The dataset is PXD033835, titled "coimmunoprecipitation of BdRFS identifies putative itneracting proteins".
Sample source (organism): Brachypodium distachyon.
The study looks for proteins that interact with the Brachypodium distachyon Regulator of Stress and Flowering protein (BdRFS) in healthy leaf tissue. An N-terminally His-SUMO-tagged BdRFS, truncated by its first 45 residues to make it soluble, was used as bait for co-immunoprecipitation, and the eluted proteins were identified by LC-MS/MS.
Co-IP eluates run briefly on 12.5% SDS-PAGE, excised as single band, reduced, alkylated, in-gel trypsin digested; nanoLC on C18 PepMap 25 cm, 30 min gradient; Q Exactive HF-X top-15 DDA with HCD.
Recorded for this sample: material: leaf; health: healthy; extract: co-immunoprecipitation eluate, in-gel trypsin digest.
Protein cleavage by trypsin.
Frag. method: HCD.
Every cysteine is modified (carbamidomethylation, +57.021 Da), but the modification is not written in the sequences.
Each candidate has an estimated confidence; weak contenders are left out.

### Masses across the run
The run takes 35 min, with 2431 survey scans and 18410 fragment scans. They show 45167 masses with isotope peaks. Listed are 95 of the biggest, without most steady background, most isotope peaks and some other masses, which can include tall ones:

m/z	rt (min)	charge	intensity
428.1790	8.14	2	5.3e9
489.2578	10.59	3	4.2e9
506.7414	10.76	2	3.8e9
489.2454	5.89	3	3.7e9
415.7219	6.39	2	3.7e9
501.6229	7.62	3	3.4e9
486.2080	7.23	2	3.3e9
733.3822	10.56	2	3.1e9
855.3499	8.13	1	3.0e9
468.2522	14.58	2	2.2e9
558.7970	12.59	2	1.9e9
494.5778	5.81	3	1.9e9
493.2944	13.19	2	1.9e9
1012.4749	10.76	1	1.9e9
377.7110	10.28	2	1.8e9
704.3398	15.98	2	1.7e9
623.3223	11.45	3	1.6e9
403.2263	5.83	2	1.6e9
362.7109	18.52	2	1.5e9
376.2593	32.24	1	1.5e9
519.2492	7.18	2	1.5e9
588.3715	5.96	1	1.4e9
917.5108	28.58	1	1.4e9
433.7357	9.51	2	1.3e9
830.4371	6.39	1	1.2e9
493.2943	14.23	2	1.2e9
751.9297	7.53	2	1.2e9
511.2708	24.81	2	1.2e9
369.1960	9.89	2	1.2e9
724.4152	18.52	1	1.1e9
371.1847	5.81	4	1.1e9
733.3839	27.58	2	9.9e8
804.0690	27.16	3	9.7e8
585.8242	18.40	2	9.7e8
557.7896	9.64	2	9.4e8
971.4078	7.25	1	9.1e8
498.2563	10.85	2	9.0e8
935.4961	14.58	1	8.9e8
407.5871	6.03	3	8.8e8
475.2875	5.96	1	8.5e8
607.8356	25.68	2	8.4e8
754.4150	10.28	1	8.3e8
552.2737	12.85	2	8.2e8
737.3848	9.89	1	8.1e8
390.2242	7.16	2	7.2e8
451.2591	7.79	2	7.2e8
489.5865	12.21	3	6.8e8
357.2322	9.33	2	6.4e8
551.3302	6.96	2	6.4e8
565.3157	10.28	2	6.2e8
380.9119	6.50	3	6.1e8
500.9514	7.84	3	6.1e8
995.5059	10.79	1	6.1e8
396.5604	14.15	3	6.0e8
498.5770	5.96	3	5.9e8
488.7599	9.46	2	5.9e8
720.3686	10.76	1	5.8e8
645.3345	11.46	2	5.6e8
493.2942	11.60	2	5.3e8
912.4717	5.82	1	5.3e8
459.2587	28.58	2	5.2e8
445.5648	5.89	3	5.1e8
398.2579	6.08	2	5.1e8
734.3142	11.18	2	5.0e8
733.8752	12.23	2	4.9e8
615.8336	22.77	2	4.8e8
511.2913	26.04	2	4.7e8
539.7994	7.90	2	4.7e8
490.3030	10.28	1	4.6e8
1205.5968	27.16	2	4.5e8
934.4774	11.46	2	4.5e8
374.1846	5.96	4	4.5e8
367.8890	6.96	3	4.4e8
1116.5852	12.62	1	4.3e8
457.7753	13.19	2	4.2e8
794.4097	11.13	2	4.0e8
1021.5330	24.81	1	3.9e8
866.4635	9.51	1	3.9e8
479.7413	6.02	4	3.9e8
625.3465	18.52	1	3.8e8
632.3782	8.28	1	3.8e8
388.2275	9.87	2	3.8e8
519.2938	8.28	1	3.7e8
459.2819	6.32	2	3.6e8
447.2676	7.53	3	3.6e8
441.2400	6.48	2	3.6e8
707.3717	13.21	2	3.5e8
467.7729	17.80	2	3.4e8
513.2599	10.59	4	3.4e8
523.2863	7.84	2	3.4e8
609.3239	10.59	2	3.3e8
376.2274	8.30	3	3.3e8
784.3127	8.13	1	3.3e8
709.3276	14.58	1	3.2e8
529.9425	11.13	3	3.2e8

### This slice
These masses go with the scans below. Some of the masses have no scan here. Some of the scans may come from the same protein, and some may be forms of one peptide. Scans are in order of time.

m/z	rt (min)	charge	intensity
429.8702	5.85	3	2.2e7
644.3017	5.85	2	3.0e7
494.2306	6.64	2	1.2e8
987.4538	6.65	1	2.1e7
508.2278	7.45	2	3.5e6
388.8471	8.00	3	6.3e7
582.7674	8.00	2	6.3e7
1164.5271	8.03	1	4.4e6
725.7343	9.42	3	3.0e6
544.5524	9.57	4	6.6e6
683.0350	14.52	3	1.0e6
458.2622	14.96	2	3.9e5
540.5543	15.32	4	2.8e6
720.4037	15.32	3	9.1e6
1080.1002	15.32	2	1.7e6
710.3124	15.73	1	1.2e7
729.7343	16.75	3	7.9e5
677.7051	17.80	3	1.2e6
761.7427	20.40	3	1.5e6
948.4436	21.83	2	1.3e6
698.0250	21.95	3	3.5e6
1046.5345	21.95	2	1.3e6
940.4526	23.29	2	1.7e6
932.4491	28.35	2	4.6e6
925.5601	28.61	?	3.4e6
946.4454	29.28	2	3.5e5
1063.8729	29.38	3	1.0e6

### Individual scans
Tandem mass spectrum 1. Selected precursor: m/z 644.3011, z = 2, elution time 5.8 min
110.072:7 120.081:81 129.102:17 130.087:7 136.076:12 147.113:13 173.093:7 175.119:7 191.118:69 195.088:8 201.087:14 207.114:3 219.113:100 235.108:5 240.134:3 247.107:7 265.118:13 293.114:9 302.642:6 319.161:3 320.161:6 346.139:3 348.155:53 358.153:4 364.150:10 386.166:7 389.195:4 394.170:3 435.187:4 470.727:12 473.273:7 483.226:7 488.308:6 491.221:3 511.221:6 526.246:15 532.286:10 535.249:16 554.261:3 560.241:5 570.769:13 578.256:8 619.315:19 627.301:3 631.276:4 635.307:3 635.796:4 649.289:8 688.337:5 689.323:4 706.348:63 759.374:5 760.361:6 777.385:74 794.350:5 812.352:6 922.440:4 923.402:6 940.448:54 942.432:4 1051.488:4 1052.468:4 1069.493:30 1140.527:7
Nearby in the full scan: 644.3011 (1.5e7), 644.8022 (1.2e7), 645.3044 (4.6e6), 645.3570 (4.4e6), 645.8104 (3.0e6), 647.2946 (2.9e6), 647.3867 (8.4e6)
Assignments: 219.113 b2, 120.081 immonium F, 777.385 y8, 191.118 a2, 706.348 y7, 940.448 y9, 348.155 b3, 1069.493 y10, 619.315 y6, 129.102 y1-H2O, 535.249 y10++, 526.246 y10-H2O++, 201.087 internal-AE, 570.769 y11++, 265.118 internal-EY-CO, 147.113 y1, 136.076 immonium Y, 470.727 y9++, 364.150 internal-AEY, 532.286 y5, 293.114 internal-EY, 1140.527 y11, 130.087 y1-NH3, 483.226 a4, 173.093 internal-AE-CO, 511.221 b4, 760.361 y8-NH3, 320.161 a3, 688.337 y7-H2O, 759.374 y8-H2O, 235.108 internal-YA, 922.440 y9-H2O, 1051.488 y10-H2O, 435.187 internal-AEYA, 389.195 y8++, 1052.468 y10-NH3, 689.323 y7-NH3, 319.161 y3, 207.114 internal-YA-CO, 346.139 internal-AEY-H2O
Match: FAEYASSGRGDK
Posterior probability: 99%

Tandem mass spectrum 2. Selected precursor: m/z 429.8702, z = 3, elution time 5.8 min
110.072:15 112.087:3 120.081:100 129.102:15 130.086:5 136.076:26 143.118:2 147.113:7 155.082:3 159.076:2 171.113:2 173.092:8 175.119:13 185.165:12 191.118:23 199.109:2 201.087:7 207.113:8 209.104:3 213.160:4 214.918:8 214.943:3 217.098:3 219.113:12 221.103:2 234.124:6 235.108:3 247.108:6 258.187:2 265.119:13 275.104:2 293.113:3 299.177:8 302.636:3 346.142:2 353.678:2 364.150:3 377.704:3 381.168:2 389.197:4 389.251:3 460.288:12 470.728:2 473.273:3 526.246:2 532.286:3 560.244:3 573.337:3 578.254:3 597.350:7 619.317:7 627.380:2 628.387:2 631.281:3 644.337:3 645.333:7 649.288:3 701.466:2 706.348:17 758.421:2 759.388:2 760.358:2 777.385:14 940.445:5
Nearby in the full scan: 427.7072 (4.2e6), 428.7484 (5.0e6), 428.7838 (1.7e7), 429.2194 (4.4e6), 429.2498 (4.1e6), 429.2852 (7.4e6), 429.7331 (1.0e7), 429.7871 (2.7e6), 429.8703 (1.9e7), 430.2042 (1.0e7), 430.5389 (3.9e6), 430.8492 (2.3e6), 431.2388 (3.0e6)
Same neutral mass as scan 1, in a different charge state and at about the same time. The peaks in common include scan 1's y1, y5, y6, y7, y8, y8++, y9 and y9++.
Assignments: 120.081 immonium F, 136.076 immonium Y, 191.118 a2, 706.348 y7, 129.102 y1-H2O, 777.385 y8, 265.119 internal-EY-CO, 219.113 b2, 207.113 internal-YA-CO, 173.092 internal-AE-CO, 619.317 y6, 201.087 internal-AE, 147.113 y1, 130.086 y1-NH3, 940.445 y9, 389.197 y8++, 293.113 internal-EY, 364.150 internal-AEY, 532.286 y5, 235.108 internal-YA, 112.087 immonium R-NH3, 353.678 y7++, 526.246 y10-H2O++, 275.104 internal-EY-H2O, 470.728 y9++, 159.076 internal-AS, 760.358 y8-NH3, 346.142 internal-AEY-H2O
Match: FAEYASSGRGDK
Posterior probability: 99%

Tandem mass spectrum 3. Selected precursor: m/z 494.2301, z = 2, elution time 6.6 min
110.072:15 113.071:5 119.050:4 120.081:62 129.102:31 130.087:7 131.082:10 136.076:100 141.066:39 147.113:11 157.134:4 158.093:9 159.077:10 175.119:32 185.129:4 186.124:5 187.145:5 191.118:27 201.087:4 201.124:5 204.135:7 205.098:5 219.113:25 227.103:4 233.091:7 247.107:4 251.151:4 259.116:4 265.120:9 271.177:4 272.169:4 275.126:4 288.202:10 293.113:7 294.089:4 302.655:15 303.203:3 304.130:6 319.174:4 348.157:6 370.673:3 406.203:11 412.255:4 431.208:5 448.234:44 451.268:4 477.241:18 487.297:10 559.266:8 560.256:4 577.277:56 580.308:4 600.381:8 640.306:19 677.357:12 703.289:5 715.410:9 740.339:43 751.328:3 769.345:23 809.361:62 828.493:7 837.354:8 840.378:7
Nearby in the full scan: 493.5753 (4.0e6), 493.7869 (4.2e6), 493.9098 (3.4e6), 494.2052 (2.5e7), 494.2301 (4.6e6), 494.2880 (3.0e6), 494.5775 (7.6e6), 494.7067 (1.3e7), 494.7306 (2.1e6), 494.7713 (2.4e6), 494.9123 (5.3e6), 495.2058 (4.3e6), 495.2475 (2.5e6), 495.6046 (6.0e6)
Relative to scan 1, this peptide measures about 300.14 Da lighter. The peaks in common include that scan's b2 and b3. Moved by the same mass: scan 1's y6 to 319.174 (y3 here), y7 to 406.203 (y4 here), y8 to 477.241 (y5 here), y9 to 640.306 (y6 here), y10 to 769.345 (y7 here).
Assignments: 136.076 immonium Y, 120.081 immonium F, 175.119 y1, 191.118 a2, 219.113 b2, 769.345 y7, 640.306 y6, 477.241 y5, 406.203 y4, 158.093 y1-NH3, 840.378 y8, 348.157 b3, 319.174 y3, 751.328 y7-H2O
Match: FAEYASSGR
Posterior probability: 99%

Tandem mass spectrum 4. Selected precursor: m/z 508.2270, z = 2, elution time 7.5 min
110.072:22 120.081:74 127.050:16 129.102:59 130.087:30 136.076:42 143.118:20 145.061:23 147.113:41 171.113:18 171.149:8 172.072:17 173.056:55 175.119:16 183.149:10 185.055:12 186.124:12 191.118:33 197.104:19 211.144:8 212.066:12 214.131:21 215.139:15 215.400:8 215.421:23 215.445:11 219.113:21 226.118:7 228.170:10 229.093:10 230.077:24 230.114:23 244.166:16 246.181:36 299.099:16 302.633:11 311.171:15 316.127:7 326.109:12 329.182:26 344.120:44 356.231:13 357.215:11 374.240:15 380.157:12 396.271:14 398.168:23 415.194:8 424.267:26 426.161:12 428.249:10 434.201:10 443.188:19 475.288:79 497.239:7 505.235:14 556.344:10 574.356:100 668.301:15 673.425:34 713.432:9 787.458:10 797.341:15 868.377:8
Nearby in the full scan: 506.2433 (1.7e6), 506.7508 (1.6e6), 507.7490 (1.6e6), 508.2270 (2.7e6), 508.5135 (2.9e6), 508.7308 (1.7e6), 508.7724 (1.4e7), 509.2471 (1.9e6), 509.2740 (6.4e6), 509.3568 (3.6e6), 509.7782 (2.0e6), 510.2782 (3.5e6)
Assignments: 120.081 immonium F, 136.076 immonium Y, 191.118 a2, 214.131 y2-H2O, 219.113 b2, 175.119 y1, 668.301 y6, 797.341 y7, 505.235 y5, 434.201 y4, 868.377 y8
Match: FAEYAS[Formyl]SGR
Posterior probability: 35%
Could also be: FAEYASS[Formyl]GR (prob. 35%); anything else (prob. 30%)
Positional isomers that this scan does not fully resolve.

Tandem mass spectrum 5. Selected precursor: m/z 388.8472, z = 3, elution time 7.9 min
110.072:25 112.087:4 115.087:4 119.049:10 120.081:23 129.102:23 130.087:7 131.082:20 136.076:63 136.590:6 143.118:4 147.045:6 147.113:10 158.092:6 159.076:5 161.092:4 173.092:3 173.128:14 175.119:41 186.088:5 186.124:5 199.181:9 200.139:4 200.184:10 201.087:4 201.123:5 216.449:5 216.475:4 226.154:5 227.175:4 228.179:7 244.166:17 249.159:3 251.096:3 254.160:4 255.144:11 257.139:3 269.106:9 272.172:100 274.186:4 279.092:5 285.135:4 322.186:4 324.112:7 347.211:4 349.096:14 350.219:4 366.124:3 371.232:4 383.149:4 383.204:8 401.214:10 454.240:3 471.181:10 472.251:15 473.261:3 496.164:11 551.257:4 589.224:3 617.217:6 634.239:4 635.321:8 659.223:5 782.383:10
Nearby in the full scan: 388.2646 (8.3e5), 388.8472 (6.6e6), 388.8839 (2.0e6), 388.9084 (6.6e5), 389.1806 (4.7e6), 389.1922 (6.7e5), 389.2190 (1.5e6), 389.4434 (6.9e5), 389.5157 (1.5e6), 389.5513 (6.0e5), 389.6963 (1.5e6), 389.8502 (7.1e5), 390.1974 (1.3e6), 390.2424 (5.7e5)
Assignments: 272.172 y2, 136.076 immonium Y, 175.119 y1, 110.072 immonium H, 120.081 immonium F, 472.251 y4, 255.144 y2-NH3, 782.383 y6, 401.214 y3, 269.106 internal-MH, 383.204 y3-H2O, 635.321 y5, 158.092 y1-NH3, 136.590 y2++, 383.149 b3, 285.135 internal-HF, 201.087 internal-AE, 112.087 immonium R-NH3, 254.160 y2-H2O, 454.240 y4-H2O, 257.139 internal-HF-CO, 366.124 b3-NH3, 173.092 internal-AE-CO
Match: NMHFYAEPR
Posterior probability: 99%

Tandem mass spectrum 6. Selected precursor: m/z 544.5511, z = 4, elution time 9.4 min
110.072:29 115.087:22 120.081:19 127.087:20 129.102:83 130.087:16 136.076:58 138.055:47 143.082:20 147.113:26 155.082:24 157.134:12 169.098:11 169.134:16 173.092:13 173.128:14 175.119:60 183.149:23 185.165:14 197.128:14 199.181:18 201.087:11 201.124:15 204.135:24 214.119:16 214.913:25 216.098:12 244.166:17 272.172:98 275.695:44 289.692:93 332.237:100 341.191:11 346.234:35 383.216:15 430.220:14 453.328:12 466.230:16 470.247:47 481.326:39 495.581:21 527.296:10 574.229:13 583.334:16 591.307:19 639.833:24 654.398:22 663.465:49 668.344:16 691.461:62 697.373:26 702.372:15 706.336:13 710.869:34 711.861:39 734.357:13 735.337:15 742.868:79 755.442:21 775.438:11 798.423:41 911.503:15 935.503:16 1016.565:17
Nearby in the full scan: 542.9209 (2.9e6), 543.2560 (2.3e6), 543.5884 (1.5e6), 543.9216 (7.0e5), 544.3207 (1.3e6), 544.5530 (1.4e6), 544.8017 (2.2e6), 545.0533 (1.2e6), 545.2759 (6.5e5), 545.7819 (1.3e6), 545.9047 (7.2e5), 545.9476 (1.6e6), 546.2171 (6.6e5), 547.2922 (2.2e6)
Assignments: 289.692 b5++, 742.868 y14++, 691.461 b6, 175.119 y1, 663.465 a6, 470.247 y4, 798.423 y7, 481.326 b4, 346.234 b6++, 710.869 y14-CH4SO++, 110.072 immonium H, 697.373 y6, 495.581 y14+++, 583.334 y5, 911.503 y8, 383.216 y3, 574.229 internal-PGSGM[Oxidation]Q, 734.357 y14-NH3++, 453.328 a4
Match: KRPVPIPGSGM[Oxidation]QLTNISHAR
Posterior probability: 99%

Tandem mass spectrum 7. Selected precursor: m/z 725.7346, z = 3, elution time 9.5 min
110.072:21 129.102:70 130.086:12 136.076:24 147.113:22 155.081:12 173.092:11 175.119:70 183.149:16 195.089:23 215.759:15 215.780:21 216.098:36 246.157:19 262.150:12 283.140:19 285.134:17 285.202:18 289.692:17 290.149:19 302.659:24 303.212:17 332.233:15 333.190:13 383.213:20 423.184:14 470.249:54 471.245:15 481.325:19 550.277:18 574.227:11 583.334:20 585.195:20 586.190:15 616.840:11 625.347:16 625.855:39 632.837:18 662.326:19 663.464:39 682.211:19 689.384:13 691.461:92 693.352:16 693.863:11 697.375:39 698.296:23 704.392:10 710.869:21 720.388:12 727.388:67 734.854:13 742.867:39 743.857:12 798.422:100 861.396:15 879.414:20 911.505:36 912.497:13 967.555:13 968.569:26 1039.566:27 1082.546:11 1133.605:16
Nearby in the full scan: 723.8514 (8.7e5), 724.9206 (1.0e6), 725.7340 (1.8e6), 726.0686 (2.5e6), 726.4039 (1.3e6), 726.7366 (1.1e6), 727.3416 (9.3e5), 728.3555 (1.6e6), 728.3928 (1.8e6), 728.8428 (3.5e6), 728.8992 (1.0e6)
Same neutral mass as scan 6, in a different charge state and at about the same time. Shared peaks include scan 6's y1, y3, y4, y5, y6, y7, y8 and y14++.
Assignments: 798.422 y7, 691.461 b6, 175.119 y1, 470.249 y4, 663.464 a6, 742.867 y14++, 697.375 y6, 911.505 y8, 1039.566 y9, 110.072 immonium H, 710.869 y14-CH4SO++, 583.334 y5, 383.213 y3, 246.157 y2, 481.325 b4, 632.837 b12++, 285.202 b2, 289.692 b5++, 689.384 b13++, 574.227 internal-PGSGM[Oxidation]Q
Match: KRPVPIPGSGM[Oxidation]QLTNISHAR
Posterior probability: 99%

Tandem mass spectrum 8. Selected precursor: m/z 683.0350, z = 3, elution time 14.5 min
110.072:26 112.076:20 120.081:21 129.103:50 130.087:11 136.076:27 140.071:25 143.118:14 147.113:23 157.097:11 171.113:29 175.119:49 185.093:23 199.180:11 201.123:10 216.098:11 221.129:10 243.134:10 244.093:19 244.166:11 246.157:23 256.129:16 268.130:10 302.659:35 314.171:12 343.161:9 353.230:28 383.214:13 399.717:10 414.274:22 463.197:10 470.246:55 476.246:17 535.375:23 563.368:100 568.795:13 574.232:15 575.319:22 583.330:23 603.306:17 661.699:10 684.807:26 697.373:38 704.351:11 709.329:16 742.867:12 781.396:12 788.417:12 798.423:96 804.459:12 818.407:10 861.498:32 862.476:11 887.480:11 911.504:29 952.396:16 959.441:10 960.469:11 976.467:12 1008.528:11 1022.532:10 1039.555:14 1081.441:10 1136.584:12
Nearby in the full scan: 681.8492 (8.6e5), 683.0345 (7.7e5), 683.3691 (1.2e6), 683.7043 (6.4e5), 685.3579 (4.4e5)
Against scan 6, this peptide measures about 128.09 Da lighter. Shared peaks include that scan's y1, y3, y4, y5, y6, y7, y8 and y14++. Moved by the same mass: scan 6's b4 to 353.230 (b3 here), b6 to 563.368 (b5 here).
Assignments: 563.368 b5, 798.423 y7, 470.246 y4, 175.119 y1, 697.373 y6, 861.498 b9, 911.504 y8, 353.230 b3, 110.072 immonium H, 246.157 y2, 583.330 y5, 535.375 a5, 574.232 internal-PGSGM[Oxidation]Q, 1039.555 y9, 383.214 y3, 568.795 b11++, 1136.584 b11, 781.396 y7-NH3, 742.867 y14++, 804.459 b8, 216.098 internal-TN, 1008.528 b10, 661.699 p-CH4SO+++, 1022.532 y9-NH3, 201.123 internal-IS, 399.717 y7++
Match: RPVPIPGSGM[Oxidation]QLTNISHAR
Posterior probability: 99%

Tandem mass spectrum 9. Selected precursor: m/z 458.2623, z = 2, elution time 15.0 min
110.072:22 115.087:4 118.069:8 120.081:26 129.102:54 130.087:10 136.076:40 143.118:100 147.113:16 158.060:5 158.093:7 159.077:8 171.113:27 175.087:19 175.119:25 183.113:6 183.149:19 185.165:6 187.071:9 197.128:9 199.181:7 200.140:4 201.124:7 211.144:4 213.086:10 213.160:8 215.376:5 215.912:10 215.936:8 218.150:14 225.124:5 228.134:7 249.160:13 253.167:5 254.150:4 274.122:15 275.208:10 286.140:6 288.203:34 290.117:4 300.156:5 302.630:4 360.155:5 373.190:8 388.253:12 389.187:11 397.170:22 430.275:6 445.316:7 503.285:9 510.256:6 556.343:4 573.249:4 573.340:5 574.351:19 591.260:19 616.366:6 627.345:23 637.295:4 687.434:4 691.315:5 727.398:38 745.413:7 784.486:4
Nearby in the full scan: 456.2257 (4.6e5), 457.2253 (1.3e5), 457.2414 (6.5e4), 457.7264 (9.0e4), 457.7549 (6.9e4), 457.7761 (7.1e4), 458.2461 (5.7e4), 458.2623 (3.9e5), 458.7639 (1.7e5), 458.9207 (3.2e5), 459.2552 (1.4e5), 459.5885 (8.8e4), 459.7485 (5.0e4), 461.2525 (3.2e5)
Assignments: 143.118 a2, 129.102 y1-H2O, 727.398 y7-H2O, 171.113 b2, 147.113 y1, 218.150 y2, 388.253 y4, 130.087 y1-NH3, 503.285 y5, 745.413 y7, 201.124 y2-NH3, 616.366 y6, 510.256 b5-H2O, 286.140 internal-LDG, 300.156 b3, 200.140 y2-H2O
Match: AVT[Formyl]LDGLAK
Posterior probability: 90%

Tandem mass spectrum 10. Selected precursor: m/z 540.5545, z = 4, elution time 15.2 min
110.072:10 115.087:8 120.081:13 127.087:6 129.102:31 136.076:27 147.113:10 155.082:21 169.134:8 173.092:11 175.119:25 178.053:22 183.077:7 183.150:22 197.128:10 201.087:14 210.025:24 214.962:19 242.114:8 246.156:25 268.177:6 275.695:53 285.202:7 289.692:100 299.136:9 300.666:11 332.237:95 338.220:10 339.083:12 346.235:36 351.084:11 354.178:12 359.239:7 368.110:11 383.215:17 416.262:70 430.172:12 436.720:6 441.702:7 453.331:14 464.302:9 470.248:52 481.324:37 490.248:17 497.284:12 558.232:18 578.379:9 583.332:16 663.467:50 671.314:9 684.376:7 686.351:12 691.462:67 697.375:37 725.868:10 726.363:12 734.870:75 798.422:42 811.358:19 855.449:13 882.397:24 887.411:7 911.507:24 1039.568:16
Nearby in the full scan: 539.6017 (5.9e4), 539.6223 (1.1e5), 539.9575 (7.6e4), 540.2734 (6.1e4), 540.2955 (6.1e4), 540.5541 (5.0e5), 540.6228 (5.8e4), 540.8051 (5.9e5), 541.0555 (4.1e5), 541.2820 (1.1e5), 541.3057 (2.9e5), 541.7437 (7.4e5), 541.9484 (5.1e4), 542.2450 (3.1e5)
Against scan 6, the neutral mass is about 15.99 Da lighter. The peaks in common include that scan's b6++, y1, y3, y4, y5, y6, y7 and y8. Shifted by that mass, divided by the ion's charge: that scan's y14++ to 734.870, y14+++ to 490.248.
Assignments: 289.692 b5++, 734.870 y14++, 691.462 b6, 470.248 y4, 663.467 a6, 798.422 y7, 697.375 y6, 481.324 b4, 346.235 b6++, 246.156 y2, 175.119 y1, 911.507 y8, 155.082 internal-PG, 558.232 internal-PGSGMQ, 383.215 y3, 490.248 y14+++, 583.332 y5, 1039.568 y9, 453.331 a4, 726.363 y14-NH3++, 686.351 y13++, 197.128 internal-PV, 110.072 immonium H, 725.868 y14-H2O++, 578.379 b5, 299.136 internal-PGSG, 464.302 b4-NH3, 169.134 internal-PV-CO, 242.114 internal-PGS, 285.202 b2, 268.177 b2-NH3, 127.087 internal-PG-CO
Match: KRPVPIPGSGMQLTNISHAR
Posterior probability: 99%

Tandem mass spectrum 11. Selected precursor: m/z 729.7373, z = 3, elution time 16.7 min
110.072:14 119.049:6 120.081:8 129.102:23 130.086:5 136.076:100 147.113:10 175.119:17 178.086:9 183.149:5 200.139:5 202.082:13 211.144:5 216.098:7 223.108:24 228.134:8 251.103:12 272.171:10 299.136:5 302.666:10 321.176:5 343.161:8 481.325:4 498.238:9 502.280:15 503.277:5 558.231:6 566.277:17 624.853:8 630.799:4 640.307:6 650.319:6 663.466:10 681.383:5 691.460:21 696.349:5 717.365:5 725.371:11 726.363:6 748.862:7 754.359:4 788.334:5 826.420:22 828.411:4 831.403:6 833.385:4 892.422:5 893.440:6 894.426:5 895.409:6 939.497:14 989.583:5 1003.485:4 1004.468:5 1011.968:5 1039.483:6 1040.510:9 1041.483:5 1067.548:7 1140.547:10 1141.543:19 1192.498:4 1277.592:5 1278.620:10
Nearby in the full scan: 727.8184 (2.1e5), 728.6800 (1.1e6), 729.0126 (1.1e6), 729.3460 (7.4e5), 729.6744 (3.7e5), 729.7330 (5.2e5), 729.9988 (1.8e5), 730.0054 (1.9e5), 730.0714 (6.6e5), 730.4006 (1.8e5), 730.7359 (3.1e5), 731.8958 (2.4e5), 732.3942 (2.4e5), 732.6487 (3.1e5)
Assignments: 826.420 y7, 691.460 b6, 175.119 y1, 939.497 y8, 110.072 immonium H, 202.082 internal-GSG, 725.371 y6, 663.466 a6, 498.238 y4, 624.853 b12++, 343.161 internal-NIS[Formyl], 748.862 y14++, 1067.548 y9, 558.231 internal-PGSGMQ, 989.583 b10, 681.383 b13++, 299.136 internal-PGSG, 481.325 b4
Match: KRPVPIPGSGMQLTNIS[Formyl]HAR
Posterior probability: 40%
Could also be: anything else (prob. 60%)

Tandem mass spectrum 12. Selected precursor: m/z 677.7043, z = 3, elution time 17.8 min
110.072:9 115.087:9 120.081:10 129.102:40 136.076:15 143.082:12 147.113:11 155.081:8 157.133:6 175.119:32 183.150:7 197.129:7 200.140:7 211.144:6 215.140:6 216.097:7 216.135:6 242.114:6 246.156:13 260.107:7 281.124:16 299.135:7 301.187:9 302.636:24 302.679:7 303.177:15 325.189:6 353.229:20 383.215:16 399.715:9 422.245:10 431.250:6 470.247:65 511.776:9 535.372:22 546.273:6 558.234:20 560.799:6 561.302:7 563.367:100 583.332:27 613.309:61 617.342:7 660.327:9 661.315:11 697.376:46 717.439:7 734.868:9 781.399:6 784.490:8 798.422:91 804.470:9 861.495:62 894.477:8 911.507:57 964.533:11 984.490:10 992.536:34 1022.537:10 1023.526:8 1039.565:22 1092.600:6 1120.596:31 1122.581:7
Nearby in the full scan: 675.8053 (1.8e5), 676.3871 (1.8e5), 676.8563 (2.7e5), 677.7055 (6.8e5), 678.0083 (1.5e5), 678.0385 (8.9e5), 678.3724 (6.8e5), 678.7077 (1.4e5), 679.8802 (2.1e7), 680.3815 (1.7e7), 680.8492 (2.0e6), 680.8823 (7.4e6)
Against scan 8, the neutral mass is about 15.99 Da lighter. The peaks in common include that scan's y3, y4, y5, y6, y7, y7++, y8 and y9. Shifted by that mass, divided by the ion's charge: that scan's b10 to 992.536, b11 to 1120.596, b11++ to 560.799, y14++ to 734.868.
Assignments: 563.367 b5, 798.422 y7, 470.247 y4, 861.495 b9, 911.507 y8, 697.376 y6, 992.536 b10, 175.119 y1, 1120.596 b11, 583.332 y5, 535.372 a5, 1039.565 y9, 353.229 b3, 558.234 internal-PGSGMQ, 383.215 y3, 246.156 y2, 422.245 b9-H2O++, 1022.537 y9-NH3, 511.776 y9-NH3++, 734.868 y14++, 110.072 immonium H, 399.715 y7++, 804.470 b8, 155.081 internal-PG, 894.477 y8-NH3, 717.439 b7, 216.097 internal-TN, 183.150 internal-PI-CO, 617.342 b12++, 561.302 b11++ iso1, 299.135 internal-PGSG, 197.129 internal-PV, 260.107 internal-MQ, 781.399 y7-NH3, 1092.600 a11, 560.799 b11++, 211.144 internal-PI, 242.114 internal-PGS, 431.250 b9++, 215.140 internal-LT
Match: RPVPIPGSGMQLTNISHAR
Posterior probability: 99%

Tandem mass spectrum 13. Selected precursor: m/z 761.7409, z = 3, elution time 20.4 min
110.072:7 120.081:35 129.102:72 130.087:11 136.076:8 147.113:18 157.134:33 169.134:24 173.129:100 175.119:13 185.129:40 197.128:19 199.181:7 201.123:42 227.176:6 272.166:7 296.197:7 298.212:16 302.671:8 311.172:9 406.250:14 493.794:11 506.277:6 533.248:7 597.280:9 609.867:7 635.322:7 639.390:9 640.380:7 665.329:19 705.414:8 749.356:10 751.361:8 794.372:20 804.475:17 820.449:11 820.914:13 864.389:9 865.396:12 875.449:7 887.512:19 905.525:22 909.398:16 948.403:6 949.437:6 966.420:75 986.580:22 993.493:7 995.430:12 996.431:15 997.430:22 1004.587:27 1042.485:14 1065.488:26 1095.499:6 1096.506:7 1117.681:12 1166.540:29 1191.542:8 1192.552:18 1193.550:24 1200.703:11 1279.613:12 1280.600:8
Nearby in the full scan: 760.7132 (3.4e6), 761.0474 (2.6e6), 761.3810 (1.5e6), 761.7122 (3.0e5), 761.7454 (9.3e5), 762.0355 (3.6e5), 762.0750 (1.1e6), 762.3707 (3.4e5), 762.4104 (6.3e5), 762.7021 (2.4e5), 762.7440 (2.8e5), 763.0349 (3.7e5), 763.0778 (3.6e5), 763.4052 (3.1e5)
Assignments: 173.129 internal-VT-CO, 966.420 y9, 129.102 y1-H2O, 201.123 internal-VT, 185.129 b2, 157.134 a2, 1166.540 y11, 1004.587 b11, 1065.488 y10, 905.525 b10, 986.580 b11-H2O, 794.372 y7, 665.329 y6, 887.512 b10-H2O, 147.113 y1, 804.475 b9, 298.212 b3, 909.398 y8, 406.250 y3, 1117.681 b12, 1279.613 y12, 1200.703 b13-H2O, 130.087 y1-NH3, 493.794 b11-H2O++, 705.414 b8, 110.072 immonium H, 993.493 y20++, 199.181 internal-LL-CO, 533.248 y10++, 609.867 b13++, 948.403 y9-H2O, 227.176 internal-LL
Match: ALLAAGHAVTVLTVGDEGSDKMK
Posterior probability: 99%

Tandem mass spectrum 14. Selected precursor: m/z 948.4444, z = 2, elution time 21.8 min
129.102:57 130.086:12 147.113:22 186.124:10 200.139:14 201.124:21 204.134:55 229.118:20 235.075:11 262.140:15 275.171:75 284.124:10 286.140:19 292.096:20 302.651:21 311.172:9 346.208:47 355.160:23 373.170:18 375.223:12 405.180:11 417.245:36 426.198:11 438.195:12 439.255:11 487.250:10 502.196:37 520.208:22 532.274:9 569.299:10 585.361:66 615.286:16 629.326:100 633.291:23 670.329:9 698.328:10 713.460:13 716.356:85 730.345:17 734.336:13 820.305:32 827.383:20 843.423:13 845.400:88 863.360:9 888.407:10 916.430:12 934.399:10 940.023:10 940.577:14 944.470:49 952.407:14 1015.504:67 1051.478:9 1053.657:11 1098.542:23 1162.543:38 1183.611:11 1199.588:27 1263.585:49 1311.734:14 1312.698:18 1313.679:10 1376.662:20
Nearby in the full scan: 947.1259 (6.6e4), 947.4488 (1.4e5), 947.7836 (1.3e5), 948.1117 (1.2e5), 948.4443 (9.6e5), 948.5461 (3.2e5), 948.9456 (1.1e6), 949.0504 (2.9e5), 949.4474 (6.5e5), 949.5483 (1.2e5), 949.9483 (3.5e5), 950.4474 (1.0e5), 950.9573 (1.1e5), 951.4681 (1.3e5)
Assignments: 629.326 y7, 845.400 y9, 716.356 y8, 275.171 y3, 1015.504 y11, 129.102 y1-H2O, 204.134 y2, 944.470 y10, 1263.585 y13, 346.208 y4, 1162.543 y12, 502.196 b5-H2O, 417.245 y5, 1199.588 y13-CH4SO, 1098.542 y12-CH4SO, 633.291 b6, 355.160 b4-H2O, 147.113 y1, 520.208 b5, 201.124 a2, 292.096 internal-GSM[Oxidation], 229.118 b2, 1376.662 y14, 827.383 y9-H2O, 286.140 b3, 373.170 b4, 615.286 b6-H2O, 952.407 b9, 734.336 b7, 130.086 y1-NH3, 235.075 internal-SM[Oxidation], 405.180 internal-LGSM[Oxidation], 426.198 internal-PDAAA, 934.399 b9-H2O, 186.124 y2-H2O, 284.124 internal-PDA, 888.407 b9-CH4SO, 532.274 y6, 1051.478 b10, 863.360 b8-H2O
Match: DLGSM[Oxidation]LTM[Oxidation]AVESPDAAAGK
Posterior probability: 99%
Probable second peptide in the scan: AKESAQDILNLKPLIDK [z=2] - 200.139 b2, 262.140 y2, 375.223 y3, 487.250 b5, 585.361 y5, 843.423 b8, 940.577 y8, 1311.734 b12

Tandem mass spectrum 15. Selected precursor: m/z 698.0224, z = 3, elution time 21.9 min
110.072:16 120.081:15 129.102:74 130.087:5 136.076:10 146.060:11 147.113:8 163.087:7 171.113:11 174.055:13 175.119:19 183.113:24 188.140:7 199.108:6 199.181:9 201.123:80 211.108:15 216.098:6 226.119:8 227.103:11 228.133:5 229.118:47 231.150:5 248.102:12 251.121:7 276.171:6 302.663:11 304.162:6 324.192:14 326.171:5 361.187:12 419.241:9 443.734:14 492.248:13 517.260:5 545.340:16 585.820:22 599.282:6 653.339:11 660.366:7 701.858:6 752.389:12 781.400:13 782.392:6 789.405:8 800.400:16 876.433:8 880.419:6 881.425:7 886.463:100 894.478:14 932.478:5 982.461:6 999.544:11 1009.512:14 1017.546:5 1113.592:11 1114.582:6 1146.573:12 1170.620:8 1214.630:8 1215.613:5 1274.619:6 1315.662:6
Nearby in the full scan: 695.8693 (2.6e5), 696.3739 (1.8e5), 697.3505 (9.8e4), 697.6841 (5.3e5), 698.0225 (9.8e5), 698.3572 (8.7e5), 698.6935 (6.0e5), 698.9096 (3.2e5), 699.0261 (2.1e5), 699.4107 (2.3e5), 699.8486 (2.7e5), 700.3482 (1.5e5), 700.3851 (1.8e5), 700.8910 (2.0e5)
Assignments: 886.463 y7, 201.123 a2, 229.118 b2, 175.119 y1, 545.340 y4, 211.108 b2-H2O, 443.734 y7++, 324.192 b3-H2O, 248.102 internal-GW[Trp->Kynurenin], 752.389 y13++, 361.187 internal-LGW[Trp->Kynurenin], 227.103 internal-PE, 999.544 y8, 1113.592 y9, 171.113 internal-LG, 1214.630 y10, 789.405 y6, 660.366 y5, 304.162 y2, 216.098 internal-TN, 701.858 y12++, 199.108 internal-PE-CO, 1315.662 y11, 932.478 y16++, 228.133 internal-NL
Match: EVLGW[Trp->Kynurenin]TSTTNLPEDLKER
Posterior probability: 85%
Could also be: anything else (prob. 15%)

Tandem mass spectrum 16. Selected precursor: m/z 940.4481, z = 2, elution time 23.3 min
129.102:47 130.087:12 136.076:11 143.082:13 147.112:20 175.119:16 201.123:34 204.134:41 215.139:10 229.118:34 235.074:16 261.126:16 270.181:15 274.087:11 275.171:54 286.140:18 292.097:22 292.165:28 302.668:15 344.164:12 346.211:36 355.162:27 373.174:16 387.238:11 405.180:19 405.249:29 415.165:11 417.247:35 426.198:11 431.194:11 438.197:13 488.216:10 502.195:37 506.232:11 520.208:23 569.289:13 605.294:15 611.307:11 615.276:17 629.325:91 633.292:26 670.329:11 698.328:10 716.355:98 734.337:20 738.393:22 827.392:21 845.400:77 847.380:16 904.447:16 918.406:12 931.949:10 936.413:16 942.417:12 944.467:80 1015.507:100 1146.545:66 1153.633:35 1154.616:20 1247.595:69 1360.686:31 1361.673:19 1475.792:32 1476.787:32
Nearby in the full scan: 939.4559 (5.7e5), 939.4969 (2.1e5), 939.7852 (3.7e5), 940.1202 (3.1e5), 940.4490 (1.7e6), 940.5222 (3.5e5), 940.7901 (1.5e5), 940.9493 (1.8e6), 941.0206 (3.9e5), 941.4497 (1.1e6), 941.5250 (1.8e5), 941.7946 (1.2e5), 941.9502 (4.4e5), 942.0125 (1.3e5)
Relative to scan 14, the neutral mass is about 15.99 Da lighter. The peaks in common include that scan's y3, y4, y5, y7, y8, y9, y10 and y11. Moved by the same mass: that scan's b9 to 936.413, y12 to 1146.545, y13 to 1247.595, y14 to 1360.686.
Assignments: 1015.507 y11, 716.355 y8, 629.325 y7, 944.467 y10, 845.400 y9, 1247.595 y13, 1146.545 y12, 275.171 y3, 129.102 y1-H2O, 204.134 y2, 502.195 b5-H2O, 346.211 y4, 417.247 y5, 229.118 b2, 201.123 a2, 1360.686 y14, 355.162 b4-H2O, 633.292 b6, 520.208 b5, 292.097 internal-GSM[Oxidation], 827.392 y9-H2O, 734.337 b7, 147.112 y1, 405.180 internal-LGSM[Oxidation], 286.140 b3, 615.276 b6-H2O, 936.413 b9, 261.126 internal-M[Oxidation]L, 373.174 b4, 235.074 internal-SM[Oxidation], 847.380 b8-H2O, 605.294 a6, 143.082 internal-AA, 130.087 y1-NH3, 918.406 b9-H2O, 611.307 y7-H2O, 431.194 internal-MAVE, 274.087 internal-GSM[Oxidation]-H2O, 426.198 internal-PDAAA, 215.139 internal-LT
Match: DLGSM[Oxidation]LTMAVESPDAAAGK
Posterior probability: 99%

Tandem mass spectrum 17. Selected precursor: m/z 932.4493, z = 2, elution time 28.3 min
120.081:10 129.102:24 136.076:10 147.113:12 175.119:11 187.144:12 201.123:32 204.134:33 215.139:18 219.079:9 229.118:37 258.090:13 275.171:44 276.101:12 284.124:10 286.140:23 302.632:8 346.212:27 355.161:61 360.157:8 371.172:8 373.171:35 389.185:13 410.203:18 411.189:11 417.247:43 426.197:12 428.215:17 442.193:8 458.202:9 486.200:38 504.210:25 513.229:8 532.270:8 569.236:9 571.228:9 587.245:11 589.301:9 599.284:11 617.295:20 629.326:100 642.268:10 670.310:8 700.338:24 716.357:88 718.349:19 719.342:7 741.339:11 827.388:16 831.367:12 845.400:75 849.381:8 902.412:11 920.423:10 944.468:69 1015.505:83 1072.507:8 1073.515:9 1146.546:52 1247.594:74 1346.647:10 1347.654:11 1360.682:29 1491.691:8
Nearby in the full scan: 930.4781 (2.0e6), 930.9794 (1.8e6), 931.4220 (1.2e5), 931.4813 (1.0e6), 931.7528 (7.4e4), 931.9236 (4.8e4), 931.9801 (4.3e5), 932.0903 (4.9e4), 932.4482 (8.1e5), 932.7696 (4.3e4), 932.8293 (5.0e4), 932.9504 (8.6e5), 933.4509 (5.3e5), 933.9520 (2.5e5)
Compared with scan 16, the neutral mass is about 16.00 Da lighter. The peaks in common include scan 16's y7, y8, y9, y10, y11, y12, y13 and y14. Moved by the same mass: that scan's b5 to 504.210, b6 to 617.295, b7 to 718.349, b9 to 920.423.
Assignments: 629.326 y7, 716.357 y8, 1015.505 y11, 845.400 y9, 1247.594 y13, 944.468 y10, 355.161 b4-H2O, 1146.546 y12, 275.171 y3, 417.247 y5, 486.200 b5-H2O, 229.118 b2, 373.171 b4, 204.134 y2, 201.123 a2, 1360.682 y14, 346.212 y4, 504.210 b5, 129.102 y1-H2O, 700.338 b7-H2O, 286.140 b3, 617.295 b6, 718.349 b7, 215.139 internal-LT, 827.388 y9-H2O, 258.090 internal-GSM-H2O, 389.185 internal-LGSM, 187.144 internal-LT-CO, 276.101 internal-GSM, 147.113 y1, 831.367 b8-H2O, 426.197 internal-PDAAA, 902.412 b9-H2O, 599.284 b6-H2O, 920.423 b9, 284.124 internal-PDA, 589.301 a6, 219.079 internal-SM, 532.270 y6, 849.381 b8
Match: DLGSMLTMAVESPDAAAGK
Posterior probability: 99%

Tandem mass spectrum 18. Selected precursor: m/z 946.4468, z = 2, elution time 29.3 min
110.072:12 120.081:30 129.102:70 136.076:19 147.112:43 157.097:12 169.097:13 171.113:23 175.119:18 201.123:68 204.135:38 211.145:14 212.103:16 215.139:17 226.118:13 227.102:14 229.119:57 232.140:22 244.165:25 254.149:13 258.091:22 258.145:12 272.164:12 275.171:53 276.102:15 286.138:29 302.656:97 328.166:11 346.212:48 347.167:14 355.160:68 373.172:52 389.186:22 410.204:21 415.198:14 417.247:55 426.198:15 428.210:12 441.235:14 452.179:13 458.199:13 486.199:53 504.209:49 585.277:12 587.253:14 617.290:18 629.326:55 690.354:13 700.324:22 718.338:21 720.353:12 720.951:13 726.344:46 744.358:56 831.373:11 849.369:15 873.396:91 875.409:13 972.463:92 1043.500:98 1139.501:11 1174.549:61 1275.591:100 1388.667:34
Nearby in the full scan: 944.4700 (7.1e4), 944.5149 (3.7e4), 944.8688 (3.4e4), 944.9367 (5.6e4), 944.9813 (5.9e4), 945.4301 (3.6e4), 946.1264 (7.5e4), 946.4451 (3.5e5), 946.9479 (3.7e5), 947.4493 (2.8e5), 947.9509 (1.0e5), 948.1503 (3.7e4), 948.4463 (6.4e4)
Relative to scan 17, this peptide measures about 28.00 Da heavier. Shared peaks include scan 17's b7, b8, y1, y2, y3, y4, y5 and y7. Shifted by that mass: scan 17's y8 to 744.358, y9 to 873.396, y10 to 972.463, y11 to 1043.500, y12 to 1174.549.
Assignments: 1275.591 y13, 1043.500 y11, 972.463 y10, 873.396 y9, 129.102 y1-H2O, 201.123 a2, 355.160 b4-H2O, 1174.549 y12, 229.119 b2, 744.358 y8, 417.247 y5, 629.326 y7, 275.171 y3, 486.199 b5-H2O, 373.172 b4, 504.209 b5, 346.212 y4, 726.344 y8-H2O, 147.112 y1, 204.135 y2, 1388.667 y14, 286.138 b3, 171.113 internal-LG, 389.186 internal-LGSM, 258.091 internal-GSM-H2O, 700.324 b7-H2O, 718.338 b7, 617.290 b6, 215.139 internal-LT, 849.369 b8, 276.102 internal-GSM, 426.198 internal-PDAAA, 690.354 a7, 258.145 a3, 831.373 b8-H2O
Match: DLGSMLTMAVES[Formyl]PDAAAGK
Posterior probability: 90%

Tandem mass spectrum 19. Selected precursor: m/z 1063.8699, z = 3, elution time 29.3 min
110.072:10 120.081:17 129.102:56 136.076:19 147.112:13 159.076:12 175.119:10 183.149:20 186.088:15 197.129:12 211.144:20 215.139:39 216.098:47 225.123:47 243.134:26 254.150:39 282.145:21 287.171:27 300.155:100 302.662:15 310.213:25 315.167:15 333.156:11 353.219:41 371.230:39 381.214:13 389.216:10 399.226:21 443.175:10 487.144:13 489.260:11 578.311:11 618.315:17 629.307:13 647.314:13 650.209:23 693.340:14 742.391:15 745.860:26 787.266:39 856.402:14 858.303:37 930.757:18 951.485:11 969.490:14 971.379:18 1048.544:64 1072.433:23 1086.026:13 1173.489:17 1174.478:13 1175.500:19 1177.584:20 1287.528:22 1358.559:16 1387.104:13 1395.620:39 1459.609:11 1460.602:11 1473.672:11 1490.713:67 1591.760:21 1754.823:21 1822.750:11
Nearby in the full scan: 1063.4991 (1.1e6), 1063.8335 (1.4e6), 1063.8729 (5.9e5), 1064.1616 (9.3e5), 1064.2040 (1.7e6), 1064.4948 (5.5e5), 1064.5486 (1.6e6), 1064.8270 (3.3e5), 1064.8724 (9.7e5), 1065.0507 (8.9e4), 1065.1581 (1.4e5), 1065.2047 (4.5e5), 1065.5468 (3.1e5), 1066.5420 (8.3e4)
Assignments: 300.155 internal-TPT, 1490.713 y14, 1048.544 y10, 129.102 y1-H2O, 216.098 b3, 287.171 a4, 745.860 y14++, 282.145 internal-TPT-H2O, 1591.760 y15, 1754.823 y16, 1177.584 y11, 136.076 immonium Y, 120.081 immonium F, 618.315 y6, 315.167 b4, 742.391 b8-H2O, 629.307 b7-H2O, 647.314 b7, 147.112 y1, 159.076 b2, 951.485 y9, 333.156 internal-GQF, 443.175 internal-PTDE, 110.072 immonium H, 389.216 internal-QFL
Match: SAGVGQFLFISSAGIYTPTDEPPHVEGDAVK
Posterior probability: 90%

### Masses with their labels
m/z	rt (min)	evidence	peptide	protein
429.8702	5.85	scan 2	FAEYASSGRGDK	NAD-dependent epimerase/dehydratase domain-containing protein (I1H2M6)
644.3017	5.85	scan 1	FAEYASSGRGDK	NAD-dependent epimerase/dehydratase domain-containing protein (I1H2M6)
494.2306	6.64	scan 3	FAEYASSGR	NAD-dependent epimerase/dehydratase domain-containing protein (I1H2M6)
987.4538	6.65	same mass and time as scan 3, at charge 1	FAEYASSGR	NAD-dependent epimerase/dehydratase domain-containing protein (I1H2M6)
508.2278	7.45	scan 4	FAEYAS[Formyl]SGR (only a guess)	NAD-dependent epimerase/dehydratase domain-containing protein (I1H2M6), if the peptide is right
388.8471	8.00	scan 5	NMHFYAEPR	NAD-dependent epimerase/dehydratase domain-containing protein (I1H2M6)
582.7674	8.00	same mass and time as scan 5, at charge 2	NMHFYAEPR	NAD-dependent epimerase/dehydratase domain-containing protein (I1H2M6)
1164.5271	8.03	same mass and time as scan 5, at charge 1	NMHFYAEPR	NAD-dependent epimerase/dehydratase domain-containing protein (I1H2M6)
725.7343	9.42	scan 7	KRPVPIPGSGM[Oxidation]QLTNISHAR	NAD-dependent epimerase/dehydratase domain-containing protein (I1H2M6)
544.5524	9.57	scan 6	KRPVPIPGSGM[Oxidation]QLTNISHAR	NAD-dependent epimerase/dehydratase domain-containing protein (I1H2M6)
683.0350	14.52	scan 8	RPVPIPGSGM[Oxidation]QLTNISHAR	NAD-dependent epimerase/dehydratase domain-containing protein (I1H2M6)
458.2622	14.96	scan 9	AVT[Formyl]LDGLAK	NAD-dependent epimerase/dehydratase domain-containing protein (I1H2M6)
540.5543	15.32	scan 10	KRPVPIPGSGMQLTNISHAR	NAD-dependent epimerase/dehydratase domain-containing protein (I1H2M6)
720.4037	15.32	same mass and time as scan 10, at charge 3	KRPVPIPGSGMQLTNISHAR	NAD-dependent epimerase/dehydratase domain-containing protein (I1H2M6)
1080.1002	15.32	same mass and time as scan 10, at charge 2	KRPVPIPGSGMQLTNISHAR	NAD-dependent epimerase/dehydratase domain-containing protein (I1H2M6)
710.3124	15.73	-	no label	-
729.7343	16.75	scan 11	KRPVPIPGSGMQLTNIS[Formyl]HAR (only a guess)	NAD-dependent epimerase/dehydratase domain-containing protein (I1H2M6), if the peptide is right
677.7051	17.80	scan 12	RPVPIPGSGMQLTNISHAR	NAD-dependent epimerase/dehydratase domain-containing protein (I1H2M6)
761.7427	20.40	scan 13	ALLAAGHAVTVLTVGDEGSDKMK	NAD-dependent epimerase/dehydratase domain-containing protein (I1H2M6)
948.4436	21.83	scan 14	DLGSM[Oxidation]LTM[Oxidation]AVESPDAAAGK	NAD-dependent epimerase/dehydratase domain-containing protein (I1H2M6)
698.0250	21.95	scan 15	EVLGW[Trp->Kynurenin]TSTTNLPEDLKER	NAD-dependent epimerase/dehydratase domain-containing protein (I1H2M6)
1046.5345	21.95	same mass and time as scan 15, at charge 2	EVLGW[Trp->Kynurenin]TSTTNLPEDLKER	NAD-dependent epimerase/dehydratase domain-containing protein (I1H2M6)
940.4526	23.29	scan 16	DLGSM[Oxidation]LTMAVESPDAAAGK	NAD-dependent epimerase/dehydratase domain-containing protein (I1H2M6)
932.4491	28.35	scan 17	DLGSMLTMAVESPDAAAGK	NAD-dependent epimerase/dehydratase domain-containing protein (I1H2M6)
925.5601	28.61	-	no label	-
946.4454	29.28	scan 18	DLGSMLTMAVES[Formyl]PDAAAGK	NAD-dependent epimerase/dehydratase domain-containing protein (I1H2M6)
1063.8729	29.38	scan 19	SAGVGQFLFISSAGIYTPTDEPPHVEGDAVK	NAD-dependent epimerase/dehydratase domain-containing protein (I1H2M6)

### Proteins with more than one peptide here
- Scans 1, 2, 3, 5, 6, 7, 8, 9, 10, 12, 13, 14, 15, 16, 17, 18 and 19: 10 peptides of NAD-dependent epimerase/dehydratase domain-containing protein (LOC100829026, I1H2M6). These scans cover residues 87-109, 166-196, 243-281, 290-298, 330-338 and 342-371 of its 394 residues. Scans 4 and 11 may belong here too.